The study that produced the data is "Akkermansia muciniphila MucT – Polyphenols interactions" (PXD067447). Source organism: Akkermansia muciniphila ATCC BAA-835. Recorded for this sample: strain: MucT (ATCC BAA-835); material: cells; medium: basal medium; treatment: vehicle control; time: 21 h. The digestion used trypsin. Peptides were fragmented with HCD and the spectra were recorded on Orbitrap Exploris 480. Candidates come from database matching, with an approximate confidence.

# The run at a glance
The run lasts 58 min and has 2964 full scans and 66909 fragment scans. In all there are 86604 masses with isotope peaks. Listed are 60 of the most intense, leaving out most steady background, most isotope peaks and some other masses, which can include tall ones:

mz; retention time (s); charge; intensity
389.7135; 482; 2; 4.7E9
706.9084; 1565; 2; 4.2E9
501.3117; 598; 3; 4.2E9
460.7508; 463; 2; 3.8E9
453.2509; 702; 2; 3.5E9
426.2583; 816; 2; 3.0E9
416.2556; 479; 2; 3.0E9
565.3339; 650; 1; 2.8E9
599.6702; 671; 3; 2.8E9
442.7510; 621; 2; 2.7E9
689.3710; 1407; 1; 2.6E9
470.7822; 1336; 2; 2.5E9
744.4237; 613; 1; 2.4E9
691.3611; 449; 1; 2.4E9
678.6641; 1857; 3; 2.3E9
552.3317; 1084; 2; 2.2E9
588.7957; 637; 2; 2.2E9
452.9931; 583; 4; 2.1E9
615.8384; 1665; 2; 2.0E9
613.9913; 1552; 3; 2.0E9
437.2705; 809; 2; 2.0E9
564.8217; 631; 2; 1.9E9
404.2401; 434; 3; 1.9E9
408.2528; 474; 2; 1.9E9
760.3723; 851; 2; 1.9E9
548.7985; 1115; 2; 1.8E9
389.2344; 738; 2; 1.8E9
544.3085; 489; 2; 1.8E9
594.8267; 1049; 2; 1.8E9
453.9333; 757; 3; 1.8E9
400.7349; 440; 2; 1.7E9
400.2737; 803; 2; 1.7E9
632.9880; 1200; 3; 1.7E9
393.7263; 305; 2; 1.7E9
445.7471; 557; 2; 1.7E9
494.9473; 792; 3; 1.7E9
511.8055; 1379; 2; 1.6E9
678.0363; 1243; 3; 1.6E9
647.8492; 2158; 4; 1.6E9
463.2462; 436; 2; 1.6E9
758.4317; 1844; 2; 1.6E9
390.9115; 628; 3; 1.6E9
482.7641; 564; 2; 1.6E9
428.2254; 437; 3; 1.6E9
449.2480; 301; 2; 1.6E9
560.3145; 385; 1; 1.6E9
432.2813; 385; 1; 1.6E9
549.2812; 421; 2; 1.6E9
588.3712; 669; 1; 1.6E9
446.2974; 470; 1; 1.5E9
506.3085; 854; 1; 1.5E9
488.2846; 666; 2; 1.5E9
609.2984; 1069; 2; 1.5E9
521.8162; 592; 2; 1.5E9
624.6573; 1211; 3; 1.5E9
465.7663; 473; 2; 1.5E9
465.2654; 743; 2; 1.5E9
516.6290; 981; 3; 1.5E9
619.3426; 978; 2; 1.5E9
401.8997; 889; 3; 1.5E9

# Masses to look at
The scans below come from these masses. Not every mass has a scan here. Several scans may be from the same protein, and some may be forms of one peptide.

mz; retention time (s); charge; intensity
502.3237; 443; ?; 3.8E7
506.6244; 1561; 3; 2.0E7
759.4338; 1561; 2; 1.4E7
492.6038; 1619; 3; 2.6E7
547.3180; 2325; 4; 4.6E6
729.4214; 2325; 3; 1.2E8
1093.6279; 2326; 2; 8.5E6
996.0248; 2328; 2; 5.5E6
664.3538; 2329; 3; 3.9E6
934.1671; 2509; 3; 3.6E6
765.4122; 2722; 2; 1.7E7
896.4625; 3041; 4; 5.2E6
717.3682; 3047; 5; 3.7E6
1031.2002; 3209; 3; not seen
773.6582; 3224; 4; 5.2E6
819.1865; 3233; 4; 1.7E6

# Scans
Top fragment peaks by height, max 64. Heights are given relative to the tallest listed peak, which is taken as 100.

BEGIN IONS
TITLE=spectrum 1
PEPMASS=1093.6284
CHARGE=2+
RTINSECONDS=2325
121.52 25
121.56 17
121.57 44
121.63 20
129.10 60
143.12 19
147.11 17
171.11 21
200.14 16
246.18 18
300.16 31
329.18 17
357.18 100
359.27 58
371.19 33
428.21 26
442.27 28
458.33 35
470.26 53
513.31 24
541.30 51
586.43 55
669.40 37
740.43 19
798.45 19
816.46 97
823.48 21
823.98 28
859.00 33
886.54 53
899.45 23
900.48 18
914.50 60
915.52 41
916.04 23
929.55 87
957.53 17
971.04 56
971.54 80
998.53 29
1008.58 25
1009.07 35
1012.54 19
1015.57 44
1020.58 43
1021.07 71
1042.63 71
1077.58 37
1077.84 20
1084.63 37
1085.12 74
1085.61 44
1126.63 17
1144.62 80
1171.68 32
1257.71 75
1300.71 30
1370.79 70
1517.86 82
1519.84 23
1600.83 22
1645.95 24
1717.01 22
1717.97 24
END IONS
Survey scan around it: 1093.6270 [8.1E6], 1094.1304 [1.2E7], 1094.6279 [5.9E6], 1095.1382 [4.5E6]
Assignment: AVGEIAKFLIEEGQDKVLVK (prob. 99%)
Peaks accounted for: {"y1-18": 129.10, "a2": 143.12, "y1": 147.11, "b2": 171.11, "a3": 200.14, "y2": 246.18, "GEI internal": 300.16, "a4": 329.18, "b4": 357.18, "y3": 359.27, "GEIA internal": 371.19, "a5": 442.27, "y4": 458.33, "b5": 470.26, "b10-17(2+)": 513.31, "b6": 541.30, "y5": 586.43, "b7": 669.40, "b8-18": 798.45, "b8": 816.46, "y14(2+)": 823.48, "y14(2+) iso1": 823.98, "y15(2+)": 859.00, "y8": 886.54, "b17(2+)": 914.50, "b9": 929.55, "b18(2+)": 971.04, "b18(2+) iso1": 971.54, "y9": 1015.57, "b19(2+)": 1020.58, "b19(2+) iso1": 1021.07, "b10": 1042.63, "precursor-17(2+)": 1085.12, "y10": 1144.62, "b11": 1171.68, "y11": 1257.71, "b12": 1300.71, "y12": 1370.79, "y13": 1517.86, "b15": 1600.83, "y14": 1645.95}

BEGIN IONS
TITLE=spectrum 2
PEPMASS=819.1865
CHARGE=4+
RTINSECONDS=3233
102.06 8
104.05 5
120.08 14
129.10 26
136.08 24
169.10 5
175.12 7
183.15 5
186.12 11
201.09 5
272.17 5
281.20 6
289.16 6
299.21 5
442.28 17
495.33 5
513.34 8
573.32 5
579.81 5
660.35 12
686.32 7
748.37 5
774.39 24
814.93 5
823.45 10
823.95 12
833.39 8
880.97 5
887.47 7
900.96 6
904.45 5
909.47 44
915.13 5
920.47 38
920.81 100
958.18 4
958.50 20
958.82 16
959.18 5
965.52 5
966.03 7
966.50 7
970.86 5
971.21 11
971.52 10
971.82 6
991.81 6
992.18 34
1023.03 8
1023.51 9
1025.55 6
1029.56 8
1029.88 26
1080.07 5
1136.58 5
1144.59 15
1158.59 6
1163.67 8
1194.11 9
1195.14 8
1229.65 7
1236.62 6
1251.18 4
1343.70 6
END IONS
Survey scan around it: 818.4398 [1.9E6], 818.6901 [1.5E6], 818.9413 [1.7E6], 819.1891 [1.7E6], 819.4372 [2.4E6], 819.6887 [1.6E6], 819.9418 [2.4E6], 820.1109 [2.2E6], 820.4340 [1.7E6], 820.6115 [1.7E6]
Assignment: EAYPLRSIVEANIGDVGRFAEVLNSMPAVR (prob. 99%)
Peaks accounted for: {"a1": 102.06, "Imm-M": 104.05, "Imm-F": 120.08, "Imm-Y": 136.08, "y1": 175.12, "b2": 201.09, "y4": 442.28, "y5": 573.32, "b10(2+)": 579.81, "y6": 660.35, "y7": 774.39, "b15(2+)": 814.93, "y15(2+)": 823.45, "y15(2+) iso1": 823.95, "y16(2+)": 880.97, "y8": 887.47, "y17-17(2+)": 900.96, "y17(2+)": 909.47, "y18(2+)": 966.03, "y27(3+)": 970.86, "y19(2+)": 1023.03, "b9": 1029.56, "b20(2+)": 1080.07, "b21(2+)": 1144.59, "b10": 1158.59, "b22(2+)": 1194.11, "b11": 1229.65, "b12": 1343.70}

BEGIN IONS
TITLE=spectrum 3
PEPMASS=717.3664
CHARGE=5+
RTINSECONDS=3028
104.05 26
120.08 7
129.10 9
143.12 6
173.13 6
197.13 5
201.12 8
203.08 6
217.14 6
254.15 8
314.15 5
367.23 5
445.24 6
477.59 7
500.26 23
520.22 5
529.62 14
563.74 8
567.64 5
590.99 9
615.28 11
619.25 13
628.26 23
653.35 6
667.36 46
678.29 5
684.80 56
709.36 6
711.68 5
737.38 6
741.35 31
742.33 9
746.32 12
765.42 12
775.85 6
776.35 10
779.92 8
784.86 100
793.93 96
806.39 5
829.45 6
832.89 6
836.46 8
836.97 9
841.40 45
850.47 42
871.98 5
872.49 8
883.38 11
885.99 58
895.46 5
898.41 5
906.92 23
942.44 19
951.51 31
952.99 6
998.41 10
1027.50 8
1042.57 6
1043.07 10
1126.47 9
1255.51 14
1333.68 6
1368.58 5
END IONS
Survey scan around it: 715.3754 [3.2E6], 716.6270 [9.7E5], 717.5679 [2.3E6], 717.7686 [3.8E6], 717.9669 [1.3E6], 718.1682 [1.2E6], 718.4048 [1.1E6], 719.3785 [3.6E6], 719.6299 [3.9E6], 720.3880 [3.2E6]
Assignment: [Gln->pyro-Glu]-QRHDASKPLFGLPVGIAMLSLIEQDHMDGGPNR (prob. 99%)
Peaks accounted for: {"Imm-M": 104.05, "Imm-F": 120.08, "LS-28 internal": 173.13, "PV internal": 197.13, "LS internal": 201.12, "AM internal": 203.08, "PVG internal": 254.15, "b12(3+)": 445.24, "b13(3+)": 477.59, "y5": 500.26, "b4": 520.22, "b15(3+)": 529.62, "y10(2+)": 563.74, "b17(3+)": 590.99, "y6": 615.28, "y11-18(2+)": 619.25, "y11(2+)": 628.26, "b12(2+)": 667.36, "b6": 678.29, "y12(2+)": 684.80, "y13(2+)": 741.35, "y7": 746.32, "b14(2+)": 765.42, "y14-18(2+)": 775.85, "y14-17(2+)": 776.35, "y14(2+)": 784.86, "b15(2+)": 793.93, "b7": 806.39, "y15-17(2+)": 832.89, "y15(2+)": 841.40, "b16(2+)": 850.47, "y8": 883.38, "b17(2+)": 885.99, "y16-17(2+)": 898.41, "y16(2+)": 906.92, "y17(2+)": 942.44, "b18(2+)": 951.51, "y9": 998.41, "y19(2+)": 1027.50, "b20-18(2+)": 1042.57, "b20-18(2+) iso1": 1043.07, "y10": 1126.47, "y11": 1255.51}

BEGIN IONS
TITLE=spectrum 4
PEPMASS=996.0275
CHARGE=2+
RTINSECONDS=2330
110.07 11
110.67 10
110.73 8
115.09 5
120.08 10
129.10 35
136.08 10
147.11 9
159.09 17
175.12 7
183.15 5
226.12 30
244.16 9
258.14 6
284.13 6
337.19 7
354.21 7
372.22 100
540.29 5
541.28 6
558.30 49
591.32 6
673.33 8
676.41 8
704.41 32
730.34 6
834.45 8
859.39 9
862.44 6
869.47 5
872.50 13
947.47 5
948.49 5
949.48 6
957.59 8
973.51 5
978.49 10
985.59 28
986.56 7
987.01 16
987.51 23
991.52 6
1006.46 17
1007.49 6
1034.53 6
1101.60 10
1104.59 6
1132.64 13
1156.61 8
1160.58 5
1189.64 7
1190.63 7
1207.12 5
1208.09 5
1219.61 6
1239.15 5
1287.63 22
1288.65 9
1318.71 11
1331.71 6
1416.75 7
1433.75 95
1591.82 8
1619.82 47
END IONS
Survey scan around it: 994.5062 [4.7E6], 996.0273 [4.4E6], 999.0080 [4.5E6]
Assignment: RVYATLPAIFGEDWPQK (prob. 99%)
Peaks accounted for: {"Imm-F": 120.08, "y1-18": 129.10, "Imm-Y": 136.08, "y1": 147.11, "Imm-W": 159.09, "PQ internal": 226.12, "y2-17": 258.14, "y3-18": 354.21, "y3": 372.22, "y4-18": 540.29, "y4-17": 541.28, "y4": 558.30, "b5": 591.32, "y5": 673.33, "a6": 676.41, "b6": 704.41, "y7": 859.39, "b8": 872.50, "a9": 957.59, "b9": 985.59, "precursor-18(2+)": 987.01, "precursor-17(2+)": 987.51, "y8": 1006.46, "b10": 1132.64, "y11": 1287.63, "b12": 1318.71, "b13": 1433.75, "a14": 1591.82, "b14": 1619.82}

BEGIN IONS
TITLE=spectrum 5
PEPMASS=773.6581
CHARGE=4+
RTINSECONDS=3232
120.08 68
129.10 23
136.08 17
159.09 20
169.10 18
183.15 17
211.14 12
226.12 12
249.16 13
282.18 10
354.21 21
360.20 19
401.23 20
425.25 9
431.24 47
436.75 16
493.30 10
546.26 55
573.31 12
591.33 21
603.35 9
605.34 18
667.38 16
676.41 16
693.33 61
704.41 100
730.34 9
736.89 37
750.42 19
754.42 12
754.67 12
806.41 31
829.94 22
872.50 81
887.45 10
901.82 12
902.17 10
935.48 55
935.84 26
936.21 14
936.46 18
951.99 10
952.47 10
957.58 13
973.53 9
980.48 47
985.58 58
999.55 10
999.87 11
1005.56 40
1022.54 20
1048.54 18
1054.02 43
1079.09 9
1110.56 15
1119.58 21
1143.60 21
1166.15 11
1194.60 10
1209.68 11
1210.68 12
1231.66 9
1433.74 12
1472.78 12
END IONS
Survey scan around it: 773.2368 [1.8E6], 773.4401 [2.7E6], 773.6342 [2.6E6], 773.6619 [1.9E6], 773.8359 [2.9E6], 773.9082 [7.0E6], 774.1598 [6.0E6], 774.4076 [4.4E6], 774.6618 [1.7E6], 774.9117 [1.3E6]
Relative to scan 4, this peptide measures about 1100.56 Da heavier. Recurring here: scan 4's b5, b6, b8, b9 and b13. Shifted by that mass: scan 4's y3 to 1472.78 (y14 here).
Assignment: RVYATLPAIFGEDWPQKALELFDAGGAR (prob. 99%)
Peaks accounted for: {"b2-17(2+)": 120.08, "Imm-Y": 136.08, "Imm-W": 159.09, "PA internal": 169.10, "LP-28 internal": 183.15, "LP internal": 211.14, "PQ internal": 226.12, "LPA internal": 282.18, "PQK internal": 354.21, "y4": 360.20, "b7(2+)": 401.23, "PQKA internal": 425.25, "y5": 431.24, "b8(2+)": 436.75, "b9(2+)": 493.30, "y6": 546.26, "b5-18": 573.31, "b5": 591.33, "PQKALE internal": 667.38, "a6": 676.41, "y7": 693.33, "b6": 704.41, "y14(2+)": 736.89, "y8": 806.41, "y15(2+)": 829.94, "b8": 872.50, "y16(2+)": 887.45, "a9": 957.58, "y18(2+)": 980.48, "b9": 985.58, "b18(2+)": 1022.54, "y10": 1048.54, "y19(2+)": 1054.02, "b19(2+)": 1079.09, "y20(2+)": 1110.56, "y11": 1119.58, "b20(2+)": 1143.60, "y22(2+)": 1194.60, "b13": 1433.74, "y14": 1472.78}

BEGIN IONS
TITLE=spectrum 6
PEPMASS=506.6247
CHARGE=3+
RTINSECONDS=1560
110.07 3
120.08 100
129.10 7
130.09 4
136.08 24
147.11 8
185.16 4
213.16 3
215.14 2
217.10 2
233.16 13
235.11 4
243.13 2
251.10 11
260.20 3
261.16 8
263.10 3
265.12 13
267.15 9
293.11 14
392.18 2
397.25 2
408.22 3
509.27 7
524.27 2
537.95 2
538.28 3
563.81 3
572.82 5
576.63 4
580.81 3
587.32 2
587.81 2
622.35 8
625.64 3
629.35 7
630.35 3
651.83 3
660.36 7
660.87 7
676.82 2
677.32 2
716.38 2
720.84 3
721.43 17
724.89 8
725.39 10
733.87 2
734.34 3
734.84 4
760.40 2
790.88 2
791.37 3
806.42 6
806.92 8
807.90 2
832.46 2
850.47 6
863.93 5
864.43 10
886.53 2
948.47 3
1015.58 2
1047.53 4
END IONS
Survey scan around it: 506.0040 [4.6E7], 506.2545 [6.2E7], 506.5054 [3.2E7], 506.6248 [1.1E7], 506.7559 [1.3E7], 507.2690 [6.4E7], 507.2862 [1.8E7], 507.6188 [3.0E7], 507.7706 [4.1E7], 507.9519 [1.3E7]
Relative to scan 1, this peptide measures about 668.39 Da lighter. Shared peaks include that scan's y1, y8 and y9. Shifted by that mass: that scan's b9 to 261.16 (b2 here).
Assignment: FLIEEGQDKVLVK (prob. 90%)
Peaks accounted for: {"Imm-F": 120.08, "y1-18": 129.10, "y1-17": 130.09, "y1": 147.11, "a2": 233.16, "b2": 261.16, "y10-18(2+)": 563.81, "y10(2+)": 572.82, "y11(2+)": 629.35, "y8": 886.53, "y9": 1015.58}
Likely co-fragmented peptide: YEVLTFNK, 2+, precursor 507.27. Ions: b2 293.11, b3 392.18, y3 408.22, y4 509.27, y5 622.35, y6 721.43, y7 850.47

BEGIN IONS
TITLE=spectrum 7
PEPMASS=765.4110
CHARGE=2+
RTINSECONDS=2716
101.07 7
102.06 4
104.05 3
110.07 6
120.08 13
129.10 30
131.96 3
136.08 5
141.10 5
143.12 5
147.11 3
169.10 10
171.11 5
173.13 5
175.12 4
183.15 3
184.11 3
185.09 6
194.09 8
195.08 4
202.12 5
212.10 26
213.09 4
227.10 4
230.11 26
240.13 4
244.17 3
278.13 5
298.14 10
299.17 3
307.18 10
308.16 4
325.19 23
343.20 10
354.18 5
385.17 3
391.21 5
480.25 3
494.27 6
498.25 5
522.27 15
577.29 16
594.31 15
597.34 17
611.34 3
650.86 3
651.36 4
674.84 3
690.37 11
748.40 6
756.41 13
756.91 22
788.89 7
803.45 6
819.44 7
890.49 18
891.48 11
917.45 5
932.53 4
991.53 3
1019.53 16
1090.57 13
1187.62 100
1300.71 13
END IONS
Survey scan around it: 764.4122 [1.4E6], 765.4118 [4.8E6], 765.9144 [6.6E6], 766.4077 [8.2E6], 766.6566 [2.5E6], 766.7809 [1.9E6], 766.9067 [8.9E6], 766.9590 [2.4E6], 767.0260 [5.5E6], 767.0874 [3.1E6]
Assignment: QTLPAESLIWICR (prob. 99%)
Peaks accounted for: {"a1": 101.07, "Imm-E": 102.06, "PA-28 internal": 141.10, "PA internal": 169.10, "y1": 175.12, "a2": 202.12, "b2-18": 212.10, "b2-17": 213.09, "b2": 230.11, "y2": 278.13, "PAE internal": 298.14, "b3-18": 325.19, "b3": 343.20, "PAES internal": 385.17, "y3": 391.21, "y4": 577.29, "y10(2+)": 594.31, "PAESLI internal": 611.34, "y11(2+)": 650.86, "y11(2+) iso1": 651.36, "y5": 690.37, "precursor-18(2+)": 756.41, "precursor-18(2+) iso1": 756.91, "y6": 803.45, "y7": 890.49, "y8": 1019.53, "y9": 1090.57, "y10": 1187.62, "y11": 1300.71}

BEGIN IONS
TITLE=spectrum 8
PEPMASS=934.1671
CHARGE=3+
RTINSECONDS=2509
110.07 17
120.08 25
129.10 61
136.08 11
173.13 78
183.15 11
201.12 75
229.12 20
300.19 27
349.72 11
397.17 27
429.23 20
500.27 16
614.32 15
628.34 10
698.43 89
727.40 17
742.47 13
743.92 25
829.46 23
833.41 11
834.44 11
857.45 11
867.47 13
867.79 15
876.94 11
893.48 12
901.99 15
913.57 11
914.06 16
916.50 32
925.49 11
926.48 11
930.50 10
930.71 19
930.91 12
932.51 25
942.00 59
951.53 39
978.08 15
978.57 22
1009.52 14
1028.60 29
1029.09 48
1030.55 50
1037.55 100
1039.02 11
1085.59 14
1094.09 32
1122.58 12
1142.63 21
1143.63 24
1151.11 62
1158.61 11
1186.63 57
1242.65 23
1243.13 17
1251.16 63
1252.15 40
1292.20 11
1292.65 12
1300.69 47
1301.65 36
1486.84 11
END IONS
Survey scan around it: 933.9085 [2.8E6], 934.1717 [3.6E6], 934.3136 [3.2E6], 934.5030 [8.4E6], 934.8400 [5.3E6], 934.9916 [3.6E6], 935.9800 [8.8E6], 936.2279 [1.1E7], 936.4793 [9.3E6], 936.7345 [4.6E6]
Assignment: SIVEANIGDVGRFAEVLNSMPAVRQK (prob. 99%)
Peaks accounted for: {"Imm-F": 120.08, "y1-18": 129.10, "a2": 173.13, "b2": 201.12, "VE internal": 229.12, "b3": 300.19, "y6(2+)": 349.72, "b4": 429.23, "b5": 500.27, "b6": 614.32, "y6": 698.43, "b7": 727.40, "y23(3+)": 834.44, "y24(3+)": 867.47, "y16-17(2+)": 893.48, "y16(2+)": 901.99, "y17(2+)": 951.53, "y9": 1030.55, "y19(2+)": 1037.55, "y20(2+)": 1094.09, "y10": 1143.63, "y21(2+)": 1151.11, "y22(2+)": 1186.63, "y23(2+)": 1251.16, "y24(2+)": 1300.69}

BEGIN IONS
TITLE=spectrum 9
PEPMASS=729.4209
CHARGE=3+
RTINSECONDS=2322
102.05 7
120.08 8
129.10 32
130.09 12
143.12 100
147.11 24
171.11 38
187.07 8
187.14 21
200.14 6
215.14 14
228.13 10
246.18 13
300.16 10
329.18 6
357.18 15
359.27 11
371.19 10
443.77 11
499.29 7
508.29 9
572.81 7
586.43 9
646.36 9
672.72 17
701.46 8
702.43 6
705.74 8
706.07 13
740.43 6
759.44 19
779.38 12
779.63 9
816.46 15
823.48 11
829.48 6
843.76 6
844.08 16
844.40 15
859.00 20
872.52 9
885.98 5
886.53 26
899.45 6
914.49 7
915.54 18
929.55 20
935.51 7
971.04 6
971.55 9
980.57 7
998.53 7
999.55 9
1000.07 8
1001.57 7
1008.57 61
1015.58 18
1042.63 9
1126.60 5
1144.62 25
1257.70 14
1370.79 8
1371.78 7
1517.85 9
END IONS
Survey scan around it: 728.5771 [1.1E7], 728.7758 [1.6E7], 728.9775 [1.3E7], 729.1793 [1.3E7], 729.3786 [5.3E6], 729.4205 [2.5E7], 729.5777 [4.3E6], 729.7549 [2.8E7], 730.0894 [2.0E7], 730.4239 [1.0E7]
The same neutral mass as scan 1, at another charge and at about the same time. The peaks in common include scan 1's y8, y9, y10, y11, y12, y13, y14(2+) and y15(2+).
Assignment: AVGEIAKFLIEEGQDKVLVK (prob. 99%)
Peaks accounted for: {"Imm-E": 102.05, "Imm-F": 120.08, "y1-18": 129.10, "y1-17": 130.09, "a2": 143.12, "y1": 147.11, "b2": 171.11, "GE internal": 187.07, "a3": 200.14, "b3": 228.13, "y2": 246.18, "GEI internal": 300.16, "a4": 329.18, "b4": 357.18, "y3": 359.27, "GEIA internal": 371.19, "y8(2+)": 443.77, "y9-18(2+)": 499.29, "y9(2+)": 508.29, "y10(2+)": 572.81, "y5": 586.43, "y18(3+)": 672.72, "y6": 701.46, "y19(3+)": 705.74, "y19(3+) iso1": 706.07, "y13(2+)": 759.44, "b8": 816.46, "y14(2+)": 823.48, "y15(2+)": 859.00, "y8": 886.53, "b17(2+)": 914.49, "y16(2+)": 915.54, "b9": 929.55, "b18(2+)": 971.04, "y17-17(2+)": 971.55, "y18(2+)": 1008.57, "y9": 1015.58, "b10": 1042.63, "y10-18": 1126.60, "y10": 1144.62, "y11": 1257.70, "y12": 1370.79, "y13": 1517.85}

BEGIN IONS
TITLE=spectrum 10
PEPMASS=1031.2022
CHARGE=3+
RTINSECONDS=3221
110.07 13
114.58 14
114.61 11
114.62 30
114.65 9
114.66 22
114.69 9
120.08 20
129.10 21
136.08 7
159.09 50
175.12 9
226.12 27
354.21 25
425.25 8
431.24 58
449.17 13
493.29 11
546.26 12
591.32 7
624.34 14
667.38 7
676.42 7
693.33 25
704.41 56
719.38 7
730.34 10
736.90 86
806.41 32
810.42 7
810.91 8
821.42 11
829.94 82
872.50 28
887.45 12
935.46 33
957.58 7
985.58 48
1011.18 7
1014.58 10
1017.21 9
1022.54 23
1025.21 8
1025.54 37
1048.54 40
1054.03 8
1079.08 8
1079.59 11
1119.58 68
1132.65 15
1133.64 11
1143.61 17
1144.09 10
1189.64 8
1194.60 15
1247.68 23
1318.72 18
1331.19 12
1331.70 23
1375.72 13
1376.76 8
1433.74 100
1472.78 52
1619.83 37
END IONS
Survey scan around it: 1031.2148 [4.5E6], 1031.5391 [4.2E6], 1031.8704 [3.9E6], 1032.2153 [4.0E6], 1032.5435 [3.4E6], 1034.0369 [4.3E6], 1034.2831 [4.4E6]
The same neutral mass as scan 5, in a different charge state and at about the same time. Recurring here: scan 5's y10, y11, y14, y14(2+), y15(2+), y16(2+), y19(2+) and y22(2+).
Assignment: RVYATLPAIFGEDWPQKALELFDAGGAR (prob. 99%)
Peaks accounted for: {"b2-17(2+)": 120.08, "Imm-Y": 136.08, "Imm-W": 159.09, "y1": 175.12, "PQ internal": 226.12, "PQK internal": 354.21, "PQKA internal": 425.25, "y5": 431.24, "FGED internal": 449.17, "b9(2+)": 493.29, "y6": 546.26, "b5": 591.32, "y12(2+)": 624.34, "PQKALE internal": 667.38, "a6": 676.42, "y7": 693.33, "b6": 704.41, "y14(2+)": 736.90, "y8": 806.41, "b14(2+)": 810.42, "y15-17(2+)": 821.42, "y15(2+)": 829.94, "b8": 872.50, "y16(2+)": 887.45, "y9": 935.46, "b9": 985.58, "b18(2+)": 1022.54, "precursor-18(3+)": 1025.21, "precursor-17(3+)": 1025.54, "y10": 1048.54, "y19(2+)": 1054.03, "b19(2+)": 1079.08, "y11": 1119.58, "b10": 1132.65, "b20(2+)": 1143.61, "y22(2+)": 1194.60, "y12": 1247.68, "b12": 1318.72, "b23(2+)": 1331.19, "b23(2+) iso1": 1331.70, "y13": 1375.72, "b13": 1433.74, "y14": 1472.78, "b14": 1619.83}

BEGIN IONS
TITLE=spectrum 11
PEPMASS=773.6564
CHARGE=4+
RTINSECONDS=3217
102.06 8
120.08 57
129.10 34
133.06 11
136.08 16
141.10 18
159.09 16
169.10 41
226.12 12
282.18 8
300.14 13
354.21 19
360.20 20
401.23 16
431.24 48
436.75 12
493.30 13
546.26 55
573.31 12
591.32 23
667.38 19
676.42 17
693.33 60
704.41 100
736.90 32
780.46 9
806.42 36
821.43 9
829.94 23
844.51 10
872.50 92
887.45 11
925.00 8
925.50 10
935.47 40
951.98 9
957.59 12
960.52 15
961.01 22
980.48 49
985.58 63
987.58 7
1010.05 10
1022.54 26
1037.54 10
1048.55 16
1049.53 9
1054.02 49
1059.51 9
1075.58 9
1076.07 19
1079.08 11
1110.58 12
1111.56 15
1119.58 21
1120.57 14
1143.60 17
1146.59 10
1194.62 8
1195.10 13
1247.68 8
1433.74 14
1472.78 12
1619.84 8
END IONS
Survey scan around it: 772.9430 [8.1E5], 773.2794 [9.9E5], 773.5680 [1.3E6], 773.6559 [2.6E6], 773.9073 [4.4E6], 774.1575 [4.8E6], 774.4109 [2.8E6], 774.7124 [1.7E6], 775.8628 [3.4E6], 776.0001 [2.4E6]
Same precursor as scan 5 and at about the same time. Recurring here: scan 5's y10, y11, y14, y14(2+), y15(2+), y16(2+), y18(2+) and y19(2+).
Assignment: RVYATLPAIFGEDWPQKALELFDAGGAR (prob. 99%)
Peaks accounted for: {"Imm-E": 102.06, "b2-17(2+)": 120.08, "Imm-Y": 136.08, "PA-28 internal": 141.10, "Imm-W": 159.09, "PA internal": 169.10, "PQ internal": 226.12, "LPA internal": 282.18, "PQK internal": 354.21, "y4": 360.20, "b7(2+)": 401.23, "y5": 431.24, "b8(2+)": 436.75, "b9(2+)": 493.30, "y6": 546.26, "b5-18": 573.31, "b5": 591.32, "PQKALE internal": 667.38, "a6": 676.42, "y7": 693.33, "b6": 704.41, "y14(2+)": 736.90, "y8": 806.42, "y15-17(2+)": 821.43, "y15(2+)": 829.94, "a8": 844.51, "b8": 872.50, "y16(2+)": 887.45, "y9": 935.47, "y17(2+)": 951.98, "a9": 957.59, "y18(2+)": 980.48, "b9": 985.58, "b18(2+)": 1022.54, "y10": 1048.55, "y19(2+)": 1054.02, "b19(2+)": 1079.08, "y11": 1119.58, "b20(2+)": 1143.60, "y12": 1247.68, "b13": 1433.74, "y14": 1472.78}

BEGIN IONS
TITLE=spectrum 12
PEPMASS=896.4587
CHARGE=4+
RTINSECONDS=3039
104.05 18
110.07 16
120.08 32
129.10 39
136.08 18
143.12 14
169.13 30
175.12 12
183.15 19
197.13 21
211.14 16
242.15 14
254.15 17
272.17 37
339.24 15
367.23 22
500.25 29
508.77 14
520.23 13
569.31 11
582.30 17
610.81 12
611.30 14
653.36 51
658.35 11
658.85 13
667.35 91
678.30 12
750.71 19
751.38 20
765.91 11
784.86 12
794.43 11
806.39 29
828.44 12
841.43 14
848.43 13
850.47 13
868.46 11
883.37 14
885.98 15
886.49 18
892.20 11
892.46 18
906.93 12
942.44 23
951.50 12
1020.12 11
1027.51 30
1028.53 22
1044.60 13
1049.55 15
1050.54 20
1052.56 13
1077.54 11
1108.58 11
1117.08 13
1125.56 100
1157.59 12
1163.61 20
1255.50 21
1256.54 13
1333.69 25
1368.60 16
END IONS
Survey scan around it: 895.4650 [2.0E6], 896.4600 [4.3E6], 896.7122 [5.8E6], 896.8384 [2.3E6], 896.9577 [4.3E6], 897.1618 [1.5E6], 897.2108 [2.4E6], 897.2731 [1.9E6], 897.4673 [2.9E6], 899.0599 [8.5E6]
The same neutral mass as scan 3, at another charge and at about the same time. Recurring here: that scan's b18(2+), y5, y8, y11, y14(2+), y16(2+), y17(2+) and y19(2+).
Assignment: [Gln->pyro-Glu]-QRHDASKPLFGLPVGIAMLSLIEQDHMDGGPNR (prob. 98%)
Peaks accounted for: {"Imm-M": 104.05, "Imm-H": 110.07, "Imm-F": 120.08, "PV-28 internal": 169.13, "y1": 175.12, "PL-28 internal": 183.15, "PV internal": 197.13, "PL internal": 211.14, "GIA internal": 242.15, "PVG internal": 254.15, "KPL internal": 339.24, "y5": 500.25, "b9(2+)": 508.77, "b4": 520.23, "b10(2+)": 582.30, "b11(2+)": 610.81, "b12-18(2+)": 658.35, "b12-17(2+)": 658.85, "b12(2+)": 667.35, "b6": 678.30, "y21(3+)": 750.71, "y14(2+)": 784.86, "b7": 806.39, "b16(2+)": 850.47, "y8": 883.37, "b17(2+)": 885.98, "b17(2+) iso1": 886.49, "precursor-17(4+)": 892.20, "precursor-17(4+) iso1": 892.46, "y16(2+)": 906.93, "y17(2+)": 942.44, "b18(2+)": 951.50, "y19(2+)": 1027.51, "b28(3+)": 1028.53, "y21(2+)": 1125.56, "b10": 1163.61, "y11": 1255.50, "b12": 1333.69, "y12": 1368.60}

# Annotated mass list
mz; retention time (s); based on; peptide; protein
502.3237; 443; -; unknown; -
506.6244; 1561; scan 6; FLIEEGQDKVLVK; GreA/GreB family elongation factor (B2UNZ9)
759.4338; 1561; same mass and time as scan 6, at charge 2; FLIEEGQDKVLVK; GreA/GreB family elongation factor (B2UNZ9)
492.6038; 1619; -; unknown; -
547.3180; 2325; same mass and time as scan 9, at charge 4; AVGEIAKFLIEEGQDKVLVK; GreA/GreB family elongation factor (B2UNZ9)
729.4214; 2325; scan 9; AVGEIAKFLIEEGQDKVLVK; GreA/GreB family elongation factor (B2UNZ9)
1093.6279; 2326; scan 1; AVGEIAKFLIEEGQDKVLVK; GreA/GreB family elongation factor (B2UNZ9)
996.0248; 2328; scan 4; RVYATLPAIFGEDWPQK; GreA/GreB family elongation factor (B2UNZ9)
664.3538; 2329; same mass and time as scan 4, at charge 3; RVYATLPAIFGEDWPQK; GreA/GreB family elongation factor (B2UNZ9)
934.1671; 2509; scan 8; SIVEANIGDVGRFAEVLNSMPAVRQK; GreA/GreB family elongation factor (B2UNZ9)
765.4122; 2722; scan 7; QTLPAESLIWICR; GreA/GreB family elongation factor (B2UNZ9)
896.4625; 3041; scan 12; [Gln->pyro-Glu]-QRHDASKPLFGLPVGIAMLSLIEQDHMDGGPNR; GreA/GreB family elongation factor (B2UNZ9)
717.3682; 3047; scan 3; [Gln->pyro-Glu]-QRHDASKPLFGLPVGIAMLSLIEQDHMDGGPNR; GreA/GreB family elongation factor (B2UNZ9)
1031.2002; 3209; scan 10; RVYATLPAIFGEDWPQKALELFDAGGAR; GreA/GreB family elongation factor (B2UNZ9)
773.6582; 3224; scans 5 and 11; RVYATLPAIFGEDWPQKALELFDAGGAR; GreA/GreB family elongation factor (B2UNZ9)
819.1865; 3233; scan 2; EAYPLRSIVEANIGDVGRFAEVLNSMPAVR; GreA/GreB family elongation factor (B2UNZ9)

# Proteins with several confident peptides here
- Scans 1, 2, 3, 4, 5, 6, 7, 8, 9, 10, 11 and 12: 8 peptides of GreA/GreB family elongation factor (Amuc_0531, B2UNZ9). These scans cover residues 249-328 and 337-382 of its 615 residues.